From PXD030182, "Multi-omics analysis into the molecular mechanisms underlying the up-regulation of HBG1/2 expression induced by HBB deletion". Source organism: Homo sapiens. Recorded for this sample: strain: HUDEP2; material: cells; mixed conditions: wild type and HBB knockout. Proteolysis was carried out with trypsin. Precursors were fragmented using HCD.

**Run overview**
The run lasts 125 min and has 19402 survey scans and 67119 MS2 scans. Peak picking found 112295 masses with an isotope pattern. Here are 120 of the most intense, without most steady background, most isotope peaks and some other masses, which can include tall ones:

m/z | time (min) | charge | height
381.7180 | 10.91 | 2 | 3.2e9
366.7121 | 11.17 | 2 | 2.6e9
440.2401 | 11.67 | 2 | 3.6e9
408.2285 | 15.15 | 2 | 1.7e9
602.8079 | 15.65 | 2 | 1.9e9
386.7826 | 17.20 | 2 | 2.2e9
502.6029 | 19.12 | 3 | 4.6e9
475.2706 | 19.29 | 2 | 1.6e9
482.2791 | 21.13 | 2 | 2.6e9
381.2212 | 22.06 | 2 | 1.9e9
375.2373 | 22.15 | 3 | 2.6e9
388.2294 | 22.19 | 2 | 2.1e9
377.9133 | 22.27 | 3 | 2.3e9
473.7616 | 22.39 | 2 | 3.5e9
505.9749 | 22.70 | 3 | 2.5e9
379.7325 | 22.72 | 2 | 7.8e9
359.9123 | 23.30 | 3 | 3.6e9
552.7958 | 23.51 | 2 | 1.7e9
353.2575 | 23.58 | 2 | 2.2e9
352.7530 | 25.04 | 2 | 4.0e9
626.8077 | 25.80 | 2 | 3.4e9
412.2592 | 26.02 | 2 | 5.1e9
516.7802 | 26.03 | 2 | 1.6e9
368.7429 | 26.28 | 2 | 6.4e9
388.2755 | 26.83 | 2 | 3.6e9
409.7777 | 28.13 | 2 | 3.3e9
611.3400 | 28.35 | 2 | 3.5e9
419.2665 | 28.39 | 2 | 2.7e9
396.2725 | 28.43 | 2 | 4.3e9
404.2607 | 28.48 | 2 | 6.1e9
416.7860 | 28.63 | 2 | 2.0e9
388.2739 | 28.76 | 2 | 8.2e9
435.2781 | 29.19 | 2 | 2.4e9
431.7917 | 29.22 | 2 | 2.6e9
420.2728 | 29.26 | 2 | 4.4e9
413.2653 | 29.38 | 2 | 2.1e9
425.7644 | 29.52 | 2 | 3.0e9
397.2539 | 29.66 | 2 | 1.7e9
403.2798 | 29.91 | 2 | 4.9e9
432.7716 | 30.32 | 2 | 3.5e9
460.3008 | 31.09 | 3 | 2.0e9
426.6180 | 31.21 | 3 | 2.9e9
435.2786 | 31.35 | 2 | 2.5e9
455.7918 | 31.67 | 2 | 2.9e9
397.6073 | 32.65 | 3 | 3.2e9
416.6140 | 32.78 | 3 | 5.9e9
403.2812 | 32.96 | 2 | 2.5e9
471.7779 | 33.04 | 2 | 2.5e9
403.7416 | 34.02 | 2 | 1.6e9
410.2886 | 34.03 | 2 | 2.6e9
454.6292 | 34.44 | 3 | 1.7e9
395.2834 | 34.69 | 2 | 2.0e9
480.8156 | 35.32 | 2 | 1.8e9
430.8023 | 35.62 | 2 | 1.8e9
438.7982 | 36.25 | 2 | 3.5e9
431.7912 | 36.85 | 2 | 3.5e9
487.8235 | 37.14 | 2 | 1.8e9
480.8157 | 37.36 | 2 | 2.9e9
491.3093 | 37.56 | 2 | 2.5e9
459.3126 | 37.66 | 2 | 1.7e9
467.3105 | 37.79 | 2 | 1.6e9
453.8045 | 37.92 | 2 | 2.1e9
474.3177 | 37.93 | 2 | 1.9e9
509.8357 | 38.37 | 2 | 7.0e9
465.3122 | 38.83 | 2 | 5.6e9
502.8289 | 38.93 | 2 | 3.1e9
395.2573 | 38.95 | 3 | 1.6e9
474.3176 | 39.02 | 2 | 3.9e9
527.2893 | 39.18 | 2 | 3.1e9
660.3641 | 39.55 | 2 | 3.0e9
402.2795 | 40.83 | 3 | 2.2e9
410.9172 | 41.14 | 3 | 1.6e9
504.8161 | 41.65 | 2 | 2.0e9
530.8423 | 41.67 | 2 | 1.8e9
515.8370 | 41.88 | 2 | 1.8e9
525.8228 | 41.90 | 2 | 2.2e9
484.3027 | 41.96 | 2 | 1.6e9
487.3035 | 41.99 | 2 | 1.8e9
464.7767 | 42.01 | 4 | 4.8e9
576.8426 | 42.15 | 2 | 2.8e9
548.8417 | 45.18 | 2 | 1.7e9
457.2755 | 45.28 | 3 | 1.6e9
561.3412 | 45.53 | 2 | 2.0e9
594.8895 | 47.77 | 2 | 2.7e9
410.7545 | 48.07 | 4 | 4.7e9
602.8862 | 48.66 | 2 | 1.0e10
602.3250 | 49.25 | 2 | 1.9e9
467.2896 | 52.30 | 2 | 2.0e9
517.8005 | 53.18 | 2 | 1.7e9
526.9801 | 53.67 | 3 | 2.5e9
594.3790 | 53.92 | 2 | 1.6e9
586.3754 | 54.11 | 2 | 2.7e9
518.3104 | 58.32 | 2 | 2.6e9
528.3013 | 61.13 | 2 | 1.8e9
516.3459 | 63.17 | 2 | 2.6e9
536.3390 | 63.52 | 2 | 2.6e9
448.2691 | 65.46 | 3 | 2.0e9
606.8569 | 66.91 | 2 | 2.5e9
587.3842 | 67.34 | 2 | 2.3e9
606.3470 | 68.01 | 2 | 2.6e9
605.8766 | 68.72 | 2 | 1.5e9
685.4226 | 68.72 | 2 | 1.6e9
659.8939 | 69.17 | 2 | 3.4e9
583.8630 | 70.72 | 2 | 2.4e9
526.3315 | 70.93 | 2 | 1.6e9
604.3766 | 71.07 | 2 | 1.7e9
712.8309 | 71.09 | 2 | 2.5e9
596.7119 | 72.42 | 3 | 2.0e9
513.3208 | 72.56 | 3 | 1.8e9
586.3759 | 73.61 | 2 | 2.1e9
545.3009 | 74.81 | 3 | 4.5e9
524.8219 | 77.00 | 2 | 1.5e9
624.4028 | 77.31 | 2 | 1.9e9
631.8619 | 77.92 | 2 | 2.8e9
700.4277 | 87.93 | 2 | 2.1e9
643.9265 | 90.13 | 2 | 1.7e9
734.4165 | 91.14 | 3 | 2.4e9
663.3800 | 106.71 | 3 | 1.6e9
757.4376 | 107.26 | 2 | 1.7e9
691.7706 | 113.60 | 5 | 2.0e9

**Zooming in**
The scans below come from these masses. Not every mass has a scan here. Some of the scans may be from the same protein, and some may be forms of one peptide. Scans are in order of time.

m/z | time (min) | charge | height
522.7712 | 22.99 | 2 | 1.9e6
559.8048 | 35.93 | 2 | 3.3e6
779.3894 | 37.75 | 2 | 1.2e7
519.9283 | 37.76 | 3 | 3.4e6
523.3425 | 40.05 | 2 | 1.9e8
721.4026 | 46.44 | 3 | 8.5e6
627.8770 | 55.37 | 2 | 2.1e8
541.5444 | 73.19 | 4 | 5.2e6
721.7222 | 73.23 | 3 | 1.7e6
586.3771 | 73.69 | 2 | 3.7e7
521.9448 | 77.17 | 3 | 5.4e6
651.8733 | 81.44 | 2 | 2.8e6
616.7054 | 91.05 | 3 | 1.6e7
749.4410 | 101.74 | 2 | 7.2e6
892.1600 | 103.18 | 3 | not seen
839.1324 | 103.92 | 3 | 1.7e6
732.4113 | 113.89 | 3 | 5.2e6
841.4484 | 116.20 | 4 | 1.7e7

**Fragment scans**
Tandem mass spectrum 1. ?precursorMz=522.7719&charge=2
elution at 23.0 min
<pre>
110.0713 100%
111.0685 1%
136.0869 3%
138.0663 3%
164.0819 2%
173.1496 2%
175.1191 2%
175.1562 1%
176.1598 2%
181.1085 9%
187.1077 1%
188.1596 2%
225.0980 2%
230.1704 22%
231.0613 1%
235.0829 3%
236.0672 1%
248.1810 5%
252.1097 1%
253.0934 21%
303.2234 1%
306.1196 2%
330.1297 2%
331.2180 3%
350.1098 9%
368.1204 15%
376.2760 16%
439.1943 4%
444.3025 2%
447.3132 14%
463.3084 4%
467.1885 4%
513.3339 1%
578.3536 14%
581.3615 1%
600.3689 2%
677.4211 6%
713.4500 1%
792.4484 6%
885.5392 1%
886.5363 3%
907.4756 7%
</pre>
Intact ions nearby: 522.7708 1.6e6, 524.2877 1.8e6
Peak labels: 376.28 y(1) | 447.31 y(2) | 578.35 y(3) | 677.42 y(4) | 792.45 y(5) | 907.48 y(6) | 253.09 b(2) | 368.12 b(3) | 467.19 b(4) | 235.08 b(2)-18 | 350.11 b(3)-18 | 225.10 a(2) | 439.19 a(4) | 231.06 int(DD) | 330.13 int(DDV) | 110.07 imm(H) | 230.17 cleaved tag
Likeliest peptide: HDDVMAK[TMT6plex] 0.99

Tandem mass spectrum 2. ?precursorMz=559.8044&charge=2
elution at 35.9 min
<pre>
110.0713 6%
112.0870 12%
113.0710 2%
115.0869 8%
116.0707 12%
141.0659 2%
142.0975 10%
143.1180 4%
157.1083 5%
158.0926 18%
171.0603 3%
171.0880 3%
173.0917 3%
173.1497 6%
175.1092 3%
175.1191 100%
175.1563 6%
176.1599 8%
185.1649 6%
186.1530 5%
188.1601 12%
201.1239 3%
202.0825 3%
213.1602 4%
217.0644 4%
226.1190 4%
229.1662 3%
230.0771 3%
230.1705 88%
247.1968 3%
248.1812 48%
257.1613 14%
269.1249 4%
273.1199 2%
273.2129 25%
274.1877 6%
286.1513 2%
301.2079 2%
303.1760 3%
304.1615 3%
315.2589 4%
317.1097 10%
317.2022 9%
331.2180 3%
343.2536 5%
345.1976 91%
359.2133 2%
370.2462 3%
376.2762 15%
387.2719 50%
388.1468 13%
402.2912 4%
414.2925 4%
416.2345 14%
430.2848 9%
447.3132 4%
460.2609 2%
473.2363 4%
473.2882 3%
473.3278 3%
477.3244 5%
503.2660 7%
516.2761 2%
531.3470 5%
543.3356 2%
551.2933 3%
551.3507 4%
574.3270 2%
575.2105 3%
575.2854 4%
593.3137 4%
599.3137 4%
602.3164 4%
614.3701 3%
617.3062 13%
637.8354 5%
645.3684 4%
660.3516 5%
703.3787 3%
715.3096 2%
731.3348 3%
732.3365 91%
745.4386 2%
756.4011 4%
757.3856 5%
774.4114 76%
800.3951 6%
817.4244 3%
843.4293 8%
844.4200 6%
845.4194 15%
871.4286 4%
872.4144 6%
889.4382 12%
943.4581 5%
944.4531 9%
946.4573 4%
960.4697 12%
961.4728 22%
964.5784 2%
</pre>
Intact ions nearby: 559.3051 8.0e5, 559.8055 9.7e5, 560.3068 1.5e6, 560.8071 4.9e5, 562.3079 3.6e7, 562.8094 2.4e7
Peak labels: 175.12 y(1) | 274.19 y(2) | 387.27 y(3) | 703.38 y(6) | 774.41 y(7) | 345.20 b(1) | 416.23 b(2) | 503.27 b(3) | 617.31 b(4) | 732.34 b(5) | 845.42 b(6) | 157.11 y(1)-18 | 158.09 y(1)-17 | 257.16 y(2)-17 | 370.25 y(3)-17 | 599.31 y(5)-17 | 756.40 y(7)-18 | 757.39 y(7)-17 | 715.31 b(5)-17 | 317.20 a(1) | 817.42 a(6) | 551.29 p-17^2 | 185.16 int(IV-28) | 202.08 int(SN) | 213.16 int(IV) | 230.08 int(ND) | 273.12 int(ASN) | 317.11 int(SND) | 388.15 int(ASND) | 112.09 imm(R-17) | 230.17 cleaved tag
Likeliest peptide: [TMT6plex]-N[Deamidated]ASNDIVR 0.99

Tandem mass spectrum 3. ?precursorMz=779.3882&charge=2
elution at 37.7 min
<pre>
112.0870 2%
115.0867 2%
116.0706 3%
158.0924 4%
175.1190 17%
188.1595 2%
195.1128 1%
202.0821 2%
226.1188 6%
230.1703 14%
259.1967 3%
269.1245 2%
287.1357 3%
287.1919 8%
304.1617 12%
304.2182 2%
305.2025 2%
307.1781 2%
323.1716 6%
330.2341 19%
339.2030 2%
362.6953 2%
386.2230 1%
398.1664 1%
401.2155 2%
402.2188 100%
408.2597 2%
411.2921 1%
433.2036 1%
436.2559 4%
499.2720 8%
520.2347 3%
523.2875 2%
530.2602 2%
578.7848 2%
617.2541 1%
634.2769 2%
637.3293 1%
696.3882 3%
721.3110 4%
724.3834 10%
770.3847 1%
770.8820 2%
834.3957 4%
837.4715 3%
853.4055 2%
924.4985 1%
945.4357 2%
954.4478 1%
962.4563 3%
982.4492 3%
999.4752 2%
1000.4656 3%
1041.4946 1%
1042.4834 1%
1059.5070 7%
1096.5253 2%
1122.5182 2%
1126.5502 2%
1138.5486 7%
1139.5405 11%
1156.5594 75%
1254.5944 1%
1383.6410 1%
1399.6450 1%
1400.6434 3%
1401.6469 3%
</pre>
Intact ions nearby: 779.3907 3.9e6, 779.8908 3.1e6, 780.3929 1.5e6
Peak labels: 175.12 y(1) | 304.16 y(2) | 433.20 y(3) | 520.23 y(4) | 634.28 y(5) | 721.31 y(6) | 834.40 y(7) | 962.46 y(8) | 1059.51 y(9) | 530.26 y(9)^2 | 1156.56 y(10) | 578.78 y(10)^2 | 287.19 b(1) | 402.22 b(2) | 499.27 b(3) | 724.38 b(5) | 837.47 b(6) | 924.50 b(7) | 158.09 y(1)-17 | 287.14 y(2)-17 | 617.25 y(5)-17 | 945.44 y(8)-17 | 1041.49 y(9)-18 | 1042.48 y(9)-17 | 1138.55 y(10)-18 | 1139.54 y(10)-17 | 259.20 a(1) | 696.39 a(5) | 770.38 p-18^2 | 770.88 p-17^2 | 195.11 int(PP) | 202.08 int(SN) | 226.12 int(PQ) | 323.17 int(PPQ) | 339.20 int(PQL) | 436.26 int(PPQL) | 523.29 int(PPQLS) | 637.33 int(PPQLSN) | 112.09 imm(R-17) | 230.17 cleaved tag
Likeliest peptide: [TMT6plex]-GDPPQLSNSEER 0.99

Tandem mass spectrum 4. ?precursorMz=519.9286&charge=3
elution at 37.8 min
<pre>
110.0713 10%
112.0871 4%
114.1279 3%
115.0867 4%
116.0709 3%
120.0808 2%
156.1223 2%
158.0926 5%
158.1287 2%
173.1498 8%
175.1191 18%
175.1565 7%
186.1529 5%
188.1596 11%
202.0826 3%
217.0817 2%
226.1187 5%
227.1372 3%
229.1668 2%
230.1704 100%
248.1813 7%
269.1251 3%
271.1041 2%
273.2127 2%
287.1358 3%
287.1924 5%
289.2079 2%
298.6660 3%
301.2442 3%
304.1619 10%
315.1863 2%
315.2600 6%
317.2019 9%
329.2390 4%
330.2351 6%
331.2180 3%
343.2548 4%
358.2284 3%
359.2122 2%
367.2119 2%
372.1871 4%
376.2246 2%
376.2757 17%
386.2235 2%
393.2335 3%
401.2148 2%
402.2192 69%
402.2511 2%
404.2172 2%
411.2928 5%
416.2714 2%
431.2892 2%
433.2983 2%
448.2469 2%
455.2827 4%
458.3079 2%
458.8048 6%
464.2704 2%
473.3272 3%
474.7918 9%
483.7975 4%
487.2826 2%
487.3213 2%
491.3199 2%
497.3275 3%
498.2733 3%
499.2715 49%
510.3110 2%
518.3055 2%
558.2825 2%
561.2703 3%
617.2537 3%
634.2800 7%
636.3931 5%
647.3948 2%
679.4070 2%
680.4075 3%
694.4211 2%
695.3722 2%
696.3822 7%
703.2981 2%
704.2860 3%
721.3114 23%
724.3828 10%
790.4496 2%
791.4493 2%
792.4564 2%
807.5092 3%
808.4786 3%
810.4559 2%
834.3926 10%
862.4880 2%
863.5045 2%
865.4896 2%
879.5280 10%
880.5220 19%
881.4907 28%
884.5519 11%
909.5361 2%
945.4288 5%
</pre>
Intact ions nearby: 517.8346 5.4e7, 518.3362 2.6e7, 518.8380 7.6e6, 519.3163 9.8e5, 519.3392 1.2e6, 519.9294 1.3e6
The same neutral mass as scan 3, at another charge and at about the same time. Shared peaks include scan 3's b(2), b(3), b(5), y(1), y(2), y(5), y(6) and y(7).
Peak labels: 175.12 y(1) | 304.16 y(2) | 634.28 y(5) | 721.31 y(6) | 834.39 y(7) | 287.19 b(1) | 402.22 b(2) | 499.27 b(3) | 724.38 b(5) | 158.09 y(1)-17 | 287.14 y(2)-17 | 617.25 y(5)-17 | 703.30 y(6)-18 | 704.29 y(6)-17 | 945.43 y(8)-17 | 112.09 imm(R-17) | 230.17 cleaved tag
Likeliest peptide: [TMT6plex]-GDPPQLSNSEER 0.99

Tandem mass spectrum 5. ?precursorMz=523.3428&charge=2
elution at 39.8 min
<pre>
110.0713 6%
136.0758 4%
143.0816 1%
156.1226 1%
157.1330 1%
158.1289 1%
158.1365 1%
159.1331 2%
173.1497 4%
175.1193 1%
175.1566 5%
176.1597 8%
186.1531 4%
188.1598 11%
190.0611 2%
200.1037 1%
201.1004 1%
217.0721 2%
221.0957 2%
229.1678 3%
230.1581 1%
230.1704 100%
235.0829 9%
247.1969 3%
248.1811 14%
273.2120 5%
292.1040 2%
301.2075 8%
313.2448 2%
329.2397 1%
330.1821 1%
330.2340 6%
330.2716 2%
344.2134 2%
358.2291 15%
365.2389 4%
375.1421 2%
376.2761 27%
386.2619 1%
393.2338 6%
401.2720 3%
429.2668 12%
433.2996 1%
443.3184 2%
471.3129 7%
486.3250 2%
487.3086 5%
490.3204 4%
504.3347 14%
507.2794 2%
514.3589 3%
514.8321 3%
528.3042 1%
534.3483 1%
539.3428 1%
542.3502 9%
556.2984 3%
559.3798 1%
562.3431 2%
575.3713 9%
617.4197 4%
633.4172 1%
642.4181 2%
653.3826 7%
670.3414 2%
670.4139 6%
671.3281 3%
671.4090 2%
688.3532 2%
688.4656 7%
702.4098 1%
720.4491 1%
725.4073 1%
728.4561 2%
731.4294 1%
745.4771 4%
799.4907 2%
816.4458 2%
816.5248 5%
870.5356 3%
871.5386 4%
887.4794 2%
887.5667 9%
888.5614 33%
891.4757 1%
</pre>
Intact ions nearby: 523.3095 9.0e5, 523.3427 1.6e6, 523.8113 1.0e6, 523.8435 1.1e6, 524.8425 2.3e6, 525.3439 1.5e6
Peak labels: none made
Likeliest peptide: no reliable match

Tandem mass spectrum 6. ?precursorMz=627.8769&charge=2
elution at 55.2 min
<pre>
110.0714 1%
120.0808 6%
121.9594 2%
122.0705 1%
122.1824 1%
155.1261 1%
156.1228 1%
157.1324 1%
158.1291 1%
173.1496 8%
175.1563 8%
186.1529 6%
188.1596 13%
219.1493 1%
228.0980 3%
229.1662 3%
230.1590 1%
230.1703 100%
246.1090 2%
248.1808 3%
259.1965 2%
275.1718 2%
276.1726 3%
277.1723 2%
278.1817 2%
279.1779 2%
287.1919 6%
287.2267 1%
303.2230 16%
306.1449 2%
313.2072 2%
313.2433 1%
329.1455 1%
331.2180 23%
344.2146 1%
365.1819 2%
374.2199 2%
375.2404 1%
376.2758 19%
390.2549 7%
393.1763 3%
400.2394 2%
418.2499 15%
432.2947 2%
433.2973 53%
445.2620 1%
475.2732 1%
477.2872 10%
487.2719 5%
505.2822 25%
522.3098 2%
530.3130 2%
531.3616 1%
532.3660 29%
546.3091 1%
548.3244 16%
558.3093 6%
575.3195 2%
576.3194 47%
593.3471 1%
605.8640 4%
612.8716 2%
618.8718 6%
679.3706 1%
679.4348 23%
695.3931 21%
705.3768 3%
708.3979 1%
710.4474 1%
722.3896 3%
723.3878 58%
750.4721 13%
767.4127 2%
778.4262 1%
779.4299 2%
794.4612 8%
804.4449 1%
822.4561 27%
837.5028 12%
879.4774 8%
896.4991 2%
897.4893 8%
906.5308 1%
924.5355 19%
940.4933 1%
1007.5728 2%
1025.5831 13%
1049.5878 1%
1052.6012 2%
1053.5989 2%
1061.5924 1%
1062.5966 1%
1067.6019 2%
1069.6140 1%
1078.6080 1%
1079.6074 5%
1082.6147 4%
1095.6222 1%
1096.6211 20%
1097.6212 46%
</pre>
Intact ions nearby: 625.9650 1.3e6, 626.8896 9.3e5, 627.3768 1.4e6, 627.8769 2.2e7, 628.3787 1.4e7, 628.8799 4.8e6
Peak labels: 376.28 y(1) | 433.30 y(2) | 532.37 y(3) | 679.43 y(4) | 750.47 y(5) | 837.50 y(6) | 924.54 y(7) | 331.22 b(1) | 418.25 b(2) | 505.28 b(3) | 576.32 b(4) | 723.39 b(5) | 822.46 b(6) | 879.48 b(7) | 906.53 y(7)-18 | 400.24 b(2)-18 | 487.27 b(3)-18 | 558.31 b(4)-18 | 705.38 b(5)-18 | 804.44 b(6)-18 | 303.22 a(1) | 390.25 a(2) | 477.29 a(3) | 548.32 a(4) | 695.39 a(5) | 794.46 a(6) | 618.87 p-18^2 | 228.10 int(SSA-18) | 246.11 int(SSA) | 306.14 int(SAF) | 393.18 int(SSAF) | 120.08 imm(F) | 230.17 cleaved tag
Likeliest peptide: [TMT6plex]-TSSAFVGK[TMT6plex] 0.99

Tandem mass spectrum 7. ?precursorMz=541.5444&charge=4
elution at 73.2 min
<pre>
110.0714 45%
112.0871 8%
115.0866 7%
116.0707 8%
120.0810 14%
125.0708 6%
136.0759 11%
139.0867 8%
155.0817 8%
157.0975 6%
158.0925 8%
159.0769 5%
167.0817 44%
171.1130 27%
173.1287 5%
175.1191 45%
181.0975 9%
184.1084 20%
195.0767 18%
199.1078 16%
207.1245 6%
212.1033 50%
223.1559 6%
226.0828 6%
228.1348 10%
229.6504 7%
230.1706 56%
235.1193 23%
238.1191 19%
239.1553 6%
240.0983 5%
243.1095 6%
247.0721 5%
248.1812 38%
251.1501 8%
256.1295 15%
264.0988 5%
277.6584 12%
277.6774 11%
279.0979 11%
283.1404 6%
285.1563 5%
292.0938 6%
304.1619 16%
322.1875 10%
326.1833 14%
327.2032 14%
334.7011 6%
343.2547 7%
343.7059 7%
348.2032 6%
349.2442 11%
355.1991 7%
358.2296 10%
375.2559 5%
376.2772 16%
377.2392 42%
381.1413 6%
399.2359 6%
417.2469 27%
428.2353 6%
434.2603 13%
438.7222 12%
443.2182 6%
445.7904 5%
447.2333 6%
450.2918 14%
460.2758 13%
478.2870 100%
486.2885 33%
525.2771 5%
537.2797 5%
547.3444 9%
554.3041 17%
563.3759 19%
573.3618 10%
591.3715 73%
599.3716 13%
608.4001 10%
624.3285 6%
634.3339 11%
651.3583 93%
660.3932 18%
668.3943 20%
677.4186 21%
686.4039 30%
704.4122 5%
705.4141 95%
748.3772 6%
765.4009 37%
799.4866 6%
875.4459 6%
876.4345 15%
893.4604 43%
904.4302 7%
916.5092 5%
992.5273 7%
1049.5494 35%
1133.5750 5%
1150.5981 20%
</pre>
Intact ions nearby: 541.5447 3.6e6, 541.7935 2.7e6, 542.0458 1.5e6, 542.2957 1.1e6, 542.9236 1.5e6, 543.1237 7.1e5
Peak labels: 175.12 y(1) | 304.16 y(2) | 417.25 y(3) | 554.30 y(4) | 277.66 y(4)^2 | 651.36 y(5) | 326.18 y(5)^2 | 765.40 y(6) | 893.46 y(7) | 447.23 y(7)^2 | 992.53 y(8) | 1049.55 y(9) | 525.28 y(9)^2 | 1150.60 y(10) | 624.33 y(11)^2 | 377.24 b(1) | 478.29 b(2) | 591.37 b(3) | 705.41 b(4) | 916.51 b(6) | 158.09 y(1)-17 | 399.24 y(3)-18 | 634.33 y(5)-17 | 748.38 y(6)-17 | 875.45 y(7)-18 | 876.43 y(7)-17 | 438.72 y(7)-17^2 | 1133.58 y(10)-17 | 460.28 b(2)-18 | 573.36 b(3)-18 | 349.24 a(1) | 450.29 a(2) | 563.38 a(3) | 677.42 a(4) | 157.10 int(GV) | 159.08 int(TG) | 171.11 int(PT-28) | 181.10 int(PT-18) | 184.11 int(NP-28) | 199.11 int(PT) | 207.12 int(PH-28) | 212.10 int(NP) | 223.16 int(HI-28) | 228.13 int(LN) | 235.12 int(PH) | 238.12 int(PTG-18) | 243.11 int(QN) | 251.15 int(HI) | 256.13 int(PTG) | 285.16 int(GVQ) | 348.20 int(PHI) | 355.20 int(PTGV) | 110.07 imm(H) | 112.09 imm(R-17) | 120.08 imm(F) | 230.17 cleaved tag
Likeliest peptide: [TMT6plex]-FTLNPNPTGVQNPHIER 0.99

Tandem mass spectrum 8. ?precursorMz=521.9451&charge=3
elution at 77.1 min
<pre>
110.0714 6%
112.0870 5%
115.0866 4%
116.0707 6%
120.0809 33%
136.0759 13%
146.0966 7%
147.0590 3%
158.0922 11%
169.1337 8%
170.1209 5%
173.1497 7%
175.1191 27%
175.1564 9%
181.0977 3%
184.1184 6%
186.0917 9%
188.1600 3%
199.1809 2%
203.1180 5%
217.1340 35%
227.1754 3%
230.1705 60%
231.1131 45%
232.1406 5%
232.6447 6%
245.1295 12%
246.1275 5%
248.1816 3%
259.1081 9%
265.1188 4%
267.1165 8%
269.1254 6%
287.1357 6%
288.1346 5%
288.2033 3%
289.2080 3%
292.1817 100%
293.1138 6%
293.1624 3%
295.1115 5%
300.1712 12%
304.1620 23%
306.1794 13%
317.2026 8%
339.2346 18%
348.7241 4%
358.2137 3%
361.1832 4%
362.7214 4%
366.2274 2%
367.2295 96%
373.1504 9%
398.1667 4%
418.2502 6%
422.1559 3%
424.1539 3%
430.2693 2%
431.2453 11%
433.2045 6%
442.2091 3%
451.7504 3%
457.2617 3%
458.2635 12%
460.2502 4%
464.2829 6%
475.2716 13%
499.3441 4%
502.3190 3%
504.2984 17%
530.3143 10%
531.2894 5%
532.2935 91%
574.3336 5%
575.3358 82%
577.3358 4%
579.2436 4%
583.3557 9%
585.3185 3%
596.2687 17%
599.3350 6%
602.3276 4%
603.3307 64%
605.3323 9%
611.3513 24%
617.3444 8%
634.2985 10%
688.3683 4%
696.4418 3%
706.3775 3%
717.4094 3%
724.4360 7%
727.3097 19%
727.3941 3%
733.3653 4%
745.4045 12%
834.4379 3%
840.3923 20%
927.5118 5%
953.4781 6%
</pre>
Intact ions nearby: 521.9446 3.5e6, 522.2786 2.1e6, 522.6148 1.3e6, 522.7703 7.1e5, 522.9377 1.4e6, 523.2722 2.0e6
Peak labels: 175.12 y(1) | 304.16 y(2) | 433.20 y(3) | 596.27 y(4) | 727.31 y(5) | 840.39 y(6) | 953.48 y(7) | 367.23 b(1) | 184.12 b(1)^2 | 464.28 b(2) | 232.64 b(2)^2 | 611.35 b(3) | 306.18 b(3)^2 | 724.44 b(4) | 362.72 b(4)^2 | 158.09 y(1)-17 | 287.14 y(2)-17 | 579.24 y(4)-17 | 339.23 a(1) | 583.36 a(3) | 696.44 a(4) | 358.21 int(PFI) | 422.16 int(YEE) | 424.15 int(MYE) | 110.07 imm(H) | 112.09 imm(R-17) | 120.08 imm(F) | 136.08 imm(Y) | 230.17 cleaved tag
Likeliest peptide: [TMT6plex]-HPFILMYEER 0.99

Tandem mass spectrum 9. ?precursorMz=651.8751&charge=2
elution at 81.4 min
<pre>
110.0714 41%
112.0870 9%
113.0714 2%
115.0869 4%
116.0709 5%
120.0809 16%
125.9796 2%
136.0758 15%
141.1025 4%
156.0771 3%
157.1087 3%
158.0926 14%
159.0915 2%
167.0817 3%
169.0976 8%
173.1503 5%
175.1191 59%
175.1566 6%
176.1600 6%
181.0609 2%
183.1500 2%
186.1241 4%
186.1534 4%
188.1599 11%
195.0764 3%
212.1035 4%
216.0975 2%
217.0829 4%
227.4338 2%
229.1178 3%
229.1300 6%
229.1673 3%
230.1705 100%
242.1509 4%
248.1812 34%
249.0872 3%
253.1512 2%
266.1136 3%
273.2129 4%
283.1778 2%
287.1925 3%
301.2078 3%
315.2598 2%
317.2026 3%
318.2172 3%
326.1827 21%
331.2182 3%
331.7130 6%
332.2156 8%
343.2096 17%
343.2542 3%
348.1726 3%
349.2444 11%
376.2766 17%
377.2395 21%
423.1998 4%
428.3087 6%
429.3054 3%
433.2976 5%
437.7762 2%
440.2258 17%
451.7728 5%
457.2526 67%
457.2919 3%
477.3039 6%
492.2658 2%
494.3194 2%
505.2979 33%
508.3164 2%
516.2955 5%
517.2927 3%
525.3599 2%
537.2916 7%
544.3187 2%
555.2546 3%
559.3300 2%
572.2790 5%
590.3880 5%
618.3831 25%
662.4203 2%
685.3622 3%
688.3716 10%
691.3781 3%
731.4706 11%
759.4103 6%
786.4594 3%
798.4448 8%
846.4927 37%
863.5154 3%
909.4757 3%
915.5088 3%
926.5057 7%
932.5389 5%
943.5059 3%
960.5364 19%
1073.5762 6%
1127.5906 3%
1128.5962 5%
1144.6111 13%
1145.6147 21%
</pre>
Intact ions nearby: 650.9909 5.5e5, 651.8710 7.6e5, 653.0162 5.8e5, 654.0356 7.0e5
Peak labels: 175.12 y(1) | 343.21 y(3) | 457.25 y(4) | 229.13 y(4)^2 | 572.28 y(5) | 685.36 y(6) | 798.44 y(7) | 926.51 y(8) | 377.24 b(1) | 505.30 b(2) | 618.38 b(3) | 731.47 b(4) | 846.49 b(5) | 960.54 b(6) | 157.11 y(1)-18 | 158.09 y(1)-17 | 326.18 y(3)-17 | 440.23 y(4)-17 | 555.25 y(5)-17 | 909.48 y(8)-17 | 943.51 b(6)-17 | 349.24 a(1) | 477.30 a(2) | 590.39 a(3) | 932.54 a(6) | 141.10 int(PA-28) | 169.10 int(PA) | 212.10 int(NP) | 229.12 int(LD) | 242.15 int(QL) | 112.09 imm(R-17) | 120.08 imm(F) | 230.17 cleaved tag
Likeliest peptide: [TMT6plex]-FQLLDNPAR 0.99

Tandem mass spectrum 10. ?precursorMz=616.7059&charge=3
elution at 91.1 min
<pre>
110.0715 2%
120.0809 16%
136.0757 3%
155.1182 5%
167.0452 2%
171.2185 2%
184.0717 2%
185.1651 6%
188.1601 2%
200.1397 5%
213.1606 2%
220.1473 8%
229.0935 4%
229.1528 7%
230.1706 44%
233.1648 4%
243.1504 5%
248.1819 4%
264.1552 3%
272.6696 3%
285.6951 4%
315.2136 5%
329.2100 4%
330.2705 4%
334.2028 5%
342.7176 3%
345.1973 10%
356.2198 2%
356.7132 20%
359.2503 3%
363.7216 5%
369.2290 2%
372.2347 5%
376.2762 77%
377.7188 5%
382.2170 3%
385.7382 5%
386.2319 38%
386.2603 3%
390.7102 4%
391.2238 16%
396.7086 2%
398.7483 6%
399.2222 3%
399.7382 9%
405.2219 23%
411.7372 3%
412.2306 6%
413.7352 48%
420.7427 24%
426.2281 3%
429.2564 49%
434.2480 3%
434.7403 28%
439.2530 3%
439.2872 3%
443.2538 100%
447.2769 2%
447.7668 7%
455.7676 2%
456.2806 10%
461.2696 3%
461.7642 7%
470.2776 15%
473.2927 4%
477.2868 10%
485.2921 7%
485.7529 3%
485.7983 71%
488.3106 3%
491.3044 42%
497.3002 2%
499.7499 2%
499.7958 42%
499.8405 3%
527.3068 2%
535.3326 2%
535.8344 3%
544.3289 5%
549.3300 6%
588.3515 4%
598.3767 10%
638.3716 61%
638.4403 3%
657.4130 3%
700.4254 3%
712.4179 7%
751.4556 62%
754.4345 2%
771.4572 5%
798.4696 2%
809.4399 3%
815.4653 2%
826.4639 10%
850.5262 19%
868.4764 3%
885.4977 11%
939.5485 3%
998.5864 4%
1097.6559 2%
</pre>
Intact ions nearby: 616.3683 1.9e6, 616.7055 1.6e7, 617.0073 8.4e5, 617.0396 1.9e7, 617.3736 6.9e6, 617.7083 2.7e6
Peak labels: 376.28 y(1) | 491.30 y(2) | 751.46 y(4) | 850.53 y(5) | 588.35 y(8)^2 | 885.50 b(5) | 443.25 b(5)^2 | 998.59 b(6) | 499.80 b(6)^2 | 1097.66 b(7) | 549.33 b(7)^2 | 359.25 y(1)-17 | 473.29 y(2)-18 | 868.48 b(5)-17 | 434.25 b(5)-18^2 | 434.74 b(5)-17^2 | 120.08 imm(F) | 230.17 cleaved tag
Likeliest peptide: [TMT6plex]-RRMET[Dehydrated]IVFLDK[TMT6plex] 0.65; [TMT6plex]-RRME[Dehydrated]TIVFLDK[TMT6plex] 0.20

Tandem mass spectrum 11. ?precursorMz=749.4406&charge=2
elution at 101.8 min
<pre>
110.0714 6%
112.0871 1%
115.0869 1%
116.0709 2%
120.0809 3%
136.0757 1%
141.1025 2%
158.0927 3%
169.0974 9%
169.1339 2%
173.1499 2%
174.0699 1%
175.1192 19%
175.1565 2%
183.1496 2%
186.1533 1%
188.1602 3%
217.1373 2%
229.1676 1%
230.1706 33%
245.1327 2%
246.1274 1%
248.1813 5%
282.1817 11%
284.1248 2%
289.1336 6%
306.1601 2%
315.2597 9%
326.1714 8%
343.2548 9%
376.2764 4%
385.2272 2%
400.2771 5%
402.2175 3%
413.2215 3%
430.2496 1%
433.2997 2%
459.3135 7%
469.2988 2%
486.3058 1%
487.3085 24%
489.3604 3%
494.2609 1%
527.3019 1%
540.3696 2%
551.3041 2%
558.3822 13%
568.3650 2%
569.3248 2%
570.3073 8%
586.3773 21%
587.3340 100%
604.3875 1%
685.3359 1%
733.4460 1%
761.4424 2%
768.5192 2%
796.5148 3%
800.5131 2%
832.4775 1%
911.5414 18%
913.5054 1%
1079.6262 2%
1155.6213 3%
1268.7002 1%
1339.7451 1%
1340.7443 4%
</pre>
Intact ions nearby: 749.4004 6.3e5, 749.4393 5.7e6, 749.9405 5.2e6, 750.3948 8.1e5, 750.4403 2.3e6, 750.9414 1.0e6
Peak labels: 175.12 y(1) | 306.16 y(2) | 587.33 y(5) | 1155.62 y(11) | 343.25 b(1) | 400.28 b(2) | 487.31 b(3) | 586.38 b(4) | 796.51 b(6) | 911.54 b(7) | 1079.63 b(9) | 158.09 y(1)-17 | 289.13 y(2)-17 | 402.22 y(3)-17 | 570.31 y(5)-17 | 685.34 y(6)-17 | 469.30 b(3)-18 | 568.37 b(4)-18 | 315.26 a(1) | 459.31 a(3) | 558.38 a(4) | 768.52 a(6) | 141.10 int(PA-28) | 169.10 int(PA) | 217.14 int(LM-28) | 245.13 int(LM) | 282.18 int(PAL) | 284.12 int(DPA) | 326.17 int(PLD) | 413.22 int(PALM) | 494.26 int(PLDPA) | 112.09 imm(R-17) | 230.17 cleaved tag
Likeliest peptide: [TMT6plex]-LGSVPLDPALMR 0.99

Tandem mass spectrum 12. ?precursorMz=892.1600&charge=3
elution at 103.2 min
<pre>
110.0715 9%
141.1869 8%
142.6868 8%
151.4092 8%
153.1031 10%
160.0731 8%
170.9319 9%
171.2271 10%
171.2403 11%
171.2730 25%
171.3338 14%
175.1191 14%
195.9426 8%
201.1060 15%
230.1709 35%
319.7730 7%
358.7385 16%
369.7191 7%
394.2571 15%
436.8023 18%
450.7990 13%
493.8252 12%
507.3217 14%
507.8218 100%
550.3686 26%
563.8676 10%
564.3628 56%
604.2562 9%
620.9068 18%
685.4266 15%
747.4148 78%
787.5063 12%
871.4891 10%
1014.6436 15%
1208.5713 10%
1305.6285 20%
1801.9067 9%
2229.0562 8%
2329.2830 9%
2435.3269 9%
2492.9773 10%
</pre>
Peak labels: 175.12 y(1) | 747.41 y(6) | 1208.57 y(10) | 1305.63 y(11) | 358.74 b(2)^2 | 787.51 b(3) | 394.26 b(3)^2 | 450.80 b(4)^2 | 1014.64 b(5) | 507.82 b(5)^2 | 564.36 b(6)^2 | 620.91 b(7)^2 | 685.43 b(8)^2 | 230.17 cleaved tag
Likeliest peptide: [TMT6plex]-K[TMT6plex]EAINLLEPMTNDPVNYVR 0.99

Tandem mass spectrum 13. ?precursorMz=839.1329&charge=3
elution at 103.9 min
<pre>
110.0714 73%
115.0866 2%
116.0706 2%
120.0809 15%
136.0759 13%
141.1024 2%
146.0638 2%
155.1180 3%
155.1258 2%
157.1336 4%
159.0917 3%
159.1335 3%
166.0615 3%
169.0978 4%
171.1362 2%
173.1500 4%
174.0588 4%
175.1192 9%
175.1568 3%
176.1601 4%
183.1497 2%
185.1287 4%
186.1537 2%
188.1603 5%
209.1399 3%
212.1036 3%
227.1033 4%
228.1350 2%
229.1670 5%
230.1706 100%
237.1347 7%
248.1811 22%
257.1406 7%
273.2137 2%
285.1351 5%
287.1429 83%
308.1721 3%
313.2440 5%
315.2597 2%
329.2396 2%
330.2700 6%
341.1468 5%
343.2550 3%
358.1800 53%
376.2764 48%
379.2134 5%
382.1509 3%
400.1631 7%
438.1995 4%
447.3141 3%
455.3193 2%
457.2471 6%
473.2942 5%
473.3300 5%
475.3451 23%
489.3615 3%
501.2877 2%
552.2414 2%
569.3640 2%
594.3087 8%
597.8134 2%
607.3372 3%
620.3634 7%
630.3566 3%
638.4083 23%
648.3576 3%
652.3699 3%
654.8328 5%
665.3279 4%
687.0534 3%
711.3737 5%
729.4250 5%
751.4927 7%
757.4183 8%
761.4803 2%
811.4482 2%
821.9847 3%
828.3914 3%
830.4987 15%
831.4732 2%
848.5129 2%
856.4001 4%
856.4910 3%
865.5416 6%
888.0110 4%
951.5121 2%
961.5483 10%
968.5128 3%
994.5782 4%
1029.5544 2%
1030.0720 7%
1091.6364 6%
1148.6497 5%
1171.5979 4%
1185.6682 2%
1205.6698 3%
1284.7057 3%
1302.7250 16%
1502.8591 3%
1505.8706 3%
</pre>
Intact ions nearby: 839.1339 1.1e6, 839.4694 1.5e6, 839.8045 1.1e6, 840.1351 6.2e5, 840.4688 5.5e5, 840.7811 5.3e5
Peak labels: 376.28 y(1) | 475.35 y(2) | 638.41 y(3) | 751.49 y(4) | 865.54 y(5) | 994.58 y(6) | 1091.64 y(7) | 1148.65 y(8) | 1205.67 y(9) | 1302.73 y(10) | 830.50 y(11)^2 | 888.01 y(12)^2 | 961.55 y(13)^2 | 1030.07 y(14)^2 | 174.06 b(1) | 287.14 b(2) | 358.18 b(3) | 457.25 b(4) | 594.31 b(5) | 856.40 b(7) | 607.34 b(8)^2 | 848.51 y(5)-17 | 1284.71 y(10)-18 | 821.98 y(11)-17^2 | 146.06 a(1) | 157.13 int(LA-28) | 185.13 int(LA) | 209.14 int(VH-28) | 212.10 int(PGG) | 227.10 int(PE) | 228.14 int(NL) | 237.13 int(VH) | 257.14 int(HF-28) | 285.14 int(HF) | 308.17 int(AVH) | 341.15 int(PEN) | 400.16 int(HFD) | 438.20 int(PGGPE) | 455.32 int(K[TMT6plex]P) | 473.29 int(DK[TMT6plex]) | 552.24 int(PGGPEN) | 569.36 int(K[TMT6plex]PGG) | 620.36 int(FDK[TMT6plex]) | 757.42 int(HFDK[TMT6plex]) | 110.07 imm(H) | 120.08 imm(F) | 136.08 imm(Y) | 230.17 cleaved tag
Likeliest peptide: [Acetyl]-MLAVHFDK[TMT6plex]PGGPENLYVK[TMT6plex] 0.99

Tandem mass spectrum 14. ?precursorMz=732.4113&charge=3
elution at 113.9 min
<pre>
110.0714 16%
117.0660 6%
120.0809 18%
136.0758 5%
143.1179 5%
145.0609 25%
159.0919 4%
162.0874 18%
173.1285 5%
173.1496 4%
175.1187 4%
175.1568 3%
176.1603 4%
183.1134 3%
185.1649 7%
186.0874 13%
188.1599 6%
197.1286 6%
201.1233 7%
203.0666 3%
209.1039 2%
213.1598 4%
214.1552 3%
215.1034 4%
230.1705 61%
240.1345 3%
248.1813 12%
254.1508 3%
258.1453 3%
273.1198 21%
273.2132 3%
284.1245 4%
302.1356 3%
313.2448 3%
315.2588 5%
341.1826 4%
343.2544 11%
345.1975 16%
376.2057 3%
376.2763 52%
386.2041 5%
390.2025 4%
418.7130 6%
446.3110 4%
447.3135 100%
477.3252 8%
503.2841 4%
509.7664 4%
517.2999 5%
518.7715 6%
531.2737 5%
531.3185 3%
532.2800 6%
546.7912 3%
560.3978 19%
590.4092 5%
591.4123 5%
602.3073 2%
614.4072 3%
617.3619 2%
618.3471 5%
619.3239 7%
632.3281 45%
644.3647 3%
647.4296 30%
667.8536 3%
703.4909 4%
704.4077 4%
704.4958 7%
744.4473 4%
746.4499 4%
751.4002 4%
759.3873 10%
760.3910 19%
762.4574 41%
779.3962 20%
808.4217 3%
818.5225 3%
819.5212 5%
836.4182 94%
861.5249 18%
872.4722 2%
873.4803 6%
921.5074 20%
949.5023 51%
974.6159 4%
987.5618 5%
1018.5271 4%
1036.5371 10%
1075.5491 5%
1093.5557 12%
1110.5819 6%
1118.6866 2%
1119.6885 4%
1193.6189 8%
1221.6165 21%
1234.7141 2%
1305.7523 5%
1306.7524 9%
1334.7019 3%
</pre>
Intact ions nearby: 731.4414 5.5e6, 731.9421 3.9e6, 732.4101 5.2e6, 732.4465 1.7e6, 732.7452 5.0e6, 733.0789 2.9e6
Peak labels: 376.28 y(1) | 447.31 y(2) | 560.40 y(3) | 647.43 y(4) | 762.46 y(5) | 861.52 y(6) | 974.62 y(7) | 343.25 b(1) | 517.30 b(2) | 632.33 b(3) | 779.40 b(4) | 836.42 b(5) | 949.50 b(6) | 1036.54 b(7) | 1093.56 b(8) | 1221.62 b(9) | 1334.70 b(10) | 744.45 y(5)-18 | 1018.53 b(7)-18 | 1075.55 b(8)-18 | 315.26 a(1) | 751.40 a(4) | 808.42 a(5) | 921.51 a(6) | 1193.62 a(9) | 117.07 int(SG-28) | 145.06 int(SG) | 173.13 int(IS-28) | 183.11 int(IS-18) | 185.16 int(LV-28) | 186.09 int(GQ) | 201.12 int(IS) | 203.07 int(DS) | 213.16 int(LV) | 215.10 int(VD) | 240.13 int(GIS-18) | 258.15 int(GIS) | 273.12 int(SGQ) | 284.12 int(VDS-18) | 302.14 int(VDS) | 386.20 int(ISGQ) | 120.08 imm(F) | 230.17 cleaved tag
Likeliest peptide: [+229.1629]-LC[+71.0371]DFGISGQLVDSIAK[+229.1629] 0.90

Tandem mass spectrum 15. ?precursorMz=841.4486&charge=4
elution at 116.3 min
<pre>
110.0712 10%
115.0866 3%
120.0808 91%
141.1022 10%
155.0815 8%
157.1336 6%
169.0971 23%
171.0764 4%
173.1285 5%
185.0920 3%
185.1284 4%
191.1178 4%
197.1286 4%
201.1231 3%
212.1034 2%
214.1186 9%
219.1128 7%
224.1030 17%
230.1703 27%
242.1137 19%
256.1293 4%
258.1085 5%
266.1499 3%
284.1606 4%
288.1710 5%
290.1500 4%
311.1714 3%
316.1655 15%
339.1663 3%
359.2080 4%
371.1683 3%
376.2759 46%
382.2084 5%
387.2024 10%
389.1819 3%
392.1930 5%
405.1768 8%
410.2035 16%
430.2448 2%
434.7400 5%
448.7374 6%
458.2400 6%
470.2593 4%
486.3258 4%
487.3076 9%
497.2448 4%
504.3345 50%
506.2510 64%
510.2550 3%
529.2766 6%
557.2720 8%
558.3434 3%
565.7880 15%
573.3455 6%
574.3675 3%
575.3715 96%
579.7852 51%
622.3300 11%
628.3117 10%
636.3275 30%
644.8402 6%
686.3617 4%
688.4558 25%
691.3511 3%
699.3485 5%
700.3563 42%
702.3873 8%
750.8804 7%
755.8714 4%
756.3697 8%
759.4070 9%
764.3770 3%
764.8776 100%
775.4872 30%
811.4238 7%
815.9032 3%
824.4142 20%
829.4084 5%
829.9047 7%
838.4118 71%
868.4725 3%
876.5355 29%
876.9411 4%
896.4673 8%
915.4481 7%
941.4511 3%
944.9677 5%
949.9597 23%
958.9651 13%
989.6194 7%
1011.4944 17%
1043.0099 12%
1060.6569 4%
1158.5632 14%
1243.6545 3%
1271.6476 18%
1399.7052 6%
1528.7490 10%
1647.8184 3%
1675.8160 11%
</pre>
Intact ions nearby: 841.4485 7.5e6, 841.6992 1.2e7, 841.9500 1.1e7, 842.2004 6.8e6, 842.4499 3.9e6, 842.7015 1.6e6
Peak labels: 376.28 y(1) | 504.33 y(2) | 575.37 y(3) | 688.46 y(4) | 775.49 y(5) | 876.54 y(6) | 989.62 y(7) | 1060.66 y(8) | 573.35 b(3) | 702.39 b(4) | 759.41 b(5) | 896.47 b(6) | 448.74 b(6)^2 | 1011.49 b(7) | 506.25 b(7)^2 | 1158.56 b(8) | 579.79 b(8)^2 | 1271.65 b(9) | 636.33 b(9)^2 | 1399.71 b(10) | 700.36 b(10)^2 | 1528.75 b(11) | 764.88 b(11)^2 | 1675.82 b(12) | 838.41 b(12)^2 | 915.45 b(14)^2 | 958.97 b(15)^2 | 1043.01 b(17)^2 | 486.33 y(2)-18 | 487.31 y(2)-17 | 558.34 y(3)-17 | 497.24 b(7)-18^2 | 691.35 b(10)-18^2 | 755.87 b(11)-18^2 | 756.37 b(11)-17^2 | 829.41 b(12)-18^2 | 829.90 b(12)-17^2 | 949.96 b(15)-18^2 | 868.47 a(6) | 1243.65 a(9) | 1647.82 a(12) | 141.10 int(PA-28) | 155.08 int(PG) | 157.13 int(AL-28) | 169.10 int(PA) | 173.13 int(SI-28) | 185.09 int(SP) | 185.13 int(AL) | 191.12 int(AF-28) | 201.12 int(SI) | 219.11 int(AF) | 224.10 int(PGS-18) | 242.11 int(PGS) | 256.13 int(SPA) | 258.11 int(QE) | 290.15 int(AFA) | 316.17 int(PAF) | 339.17 int(PGSP) | 387.20 int(PAFA) | 389.18 int(FPGS) | 405.18 int(QEF) | 410.20 int(PGSPA) | 458.24 int(PAFAA) | 557.27 int(PGSPAF) | 110.07 imm(H) | 120.08 imm(F) | 230.17 cleaved tag
Likeliest peptide: [TMT6plex]-TLEEGHDFIQEFPGSPAFAALTSIAQK[TMT6plex] 0.99

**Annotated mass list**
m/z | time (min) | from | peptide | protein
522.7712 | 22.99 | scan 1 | HDDVMAK[TMT6plex] | PSMD1
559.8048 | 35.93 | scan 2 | [TMT6plex]-N[Deamidated]ASNDIVR | PSMD1
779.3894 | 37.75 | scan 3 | [TMT6plex]-GDPPQLSNSEER | MAP2K4
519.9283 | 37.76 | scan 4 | [TMT6plex]-GDPPQLSNSEER | MAP2K4
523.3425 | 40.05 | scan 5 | unlabelled | -
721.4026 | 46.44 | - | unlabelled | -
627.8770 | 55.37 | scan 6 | [TMT6plex]-TSSAFVGK[TMT6plex] | PSMD1
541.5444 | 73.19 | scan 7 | [TMT6plex]-FTLNPNPTGVQNPHIER | MAP2K4
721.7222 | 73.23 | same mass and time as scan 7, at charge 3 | [TMT6plex]-FTLNPNPTGVQNPHIER | MAP2K4
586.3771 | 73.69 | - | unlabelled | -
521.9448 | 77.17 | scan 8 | [TMT6plex]-HPFILMYEER | MAP2K4
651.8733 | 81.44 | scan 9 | [TMT6plex]-FQLLDNPAR | PSMD1
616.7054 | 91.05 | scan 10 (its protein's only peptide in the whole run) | [TMT6plex]-RRMET[Dehydrated]IVFLDK[TMT6plex] (site uncertain) | PCMTD2 (rests on one peptide)
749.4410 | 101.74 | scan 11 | [TMT6plex]-LGSVPLDPALMR | NUBP2
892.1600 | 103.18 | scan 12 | [TMT6plex]-K[TMT6plex]EAINLLEPMTNDPVNYVR | PSMD1
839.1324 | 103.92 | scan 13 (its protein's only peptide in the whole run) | [Acetyl]-MLAVHFDK[TMT6plex]PGGPENLYVK[TMT6plex] | TP53I3 (rests on one peptide)
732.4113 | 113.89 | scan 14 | [+229.1629]-LC[+71.0371]DFGISGQLVDSIAK[+229.1629] | MAP2K4
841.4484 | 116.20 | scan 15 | [TMT6plex]-TLEEGHDFIQEFPGSPAFAALTSIAQK[TMT6plex] | NUBP2

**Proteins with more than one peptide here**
- Scans 1, 2, 6, 9 and 12: 5 peptides of 26S proteasome non-ATPase regulatory subunit 1 (PSMD1, Q99460). These scans cover residues 303-310, 467-474, 666-684, 721-727 and 875-883 of its 953 residues.
- Scans 3, 4, 7, 8 and 14: 4 peptides of Dual specificity mitogen-activated protein kinase kinase 4 (MAP2K4, P45985). These scans cover residues 59-75, 245-260, 323-334 and 364-373 of its 399 residues.
- Scans 11 and 15: 2 peptides of Cytosolic Fe-S cluster assembly factor NUBP2 (NUBP2, Q9Y5Y2). These scans cover residues 223-261 of its 271 residues.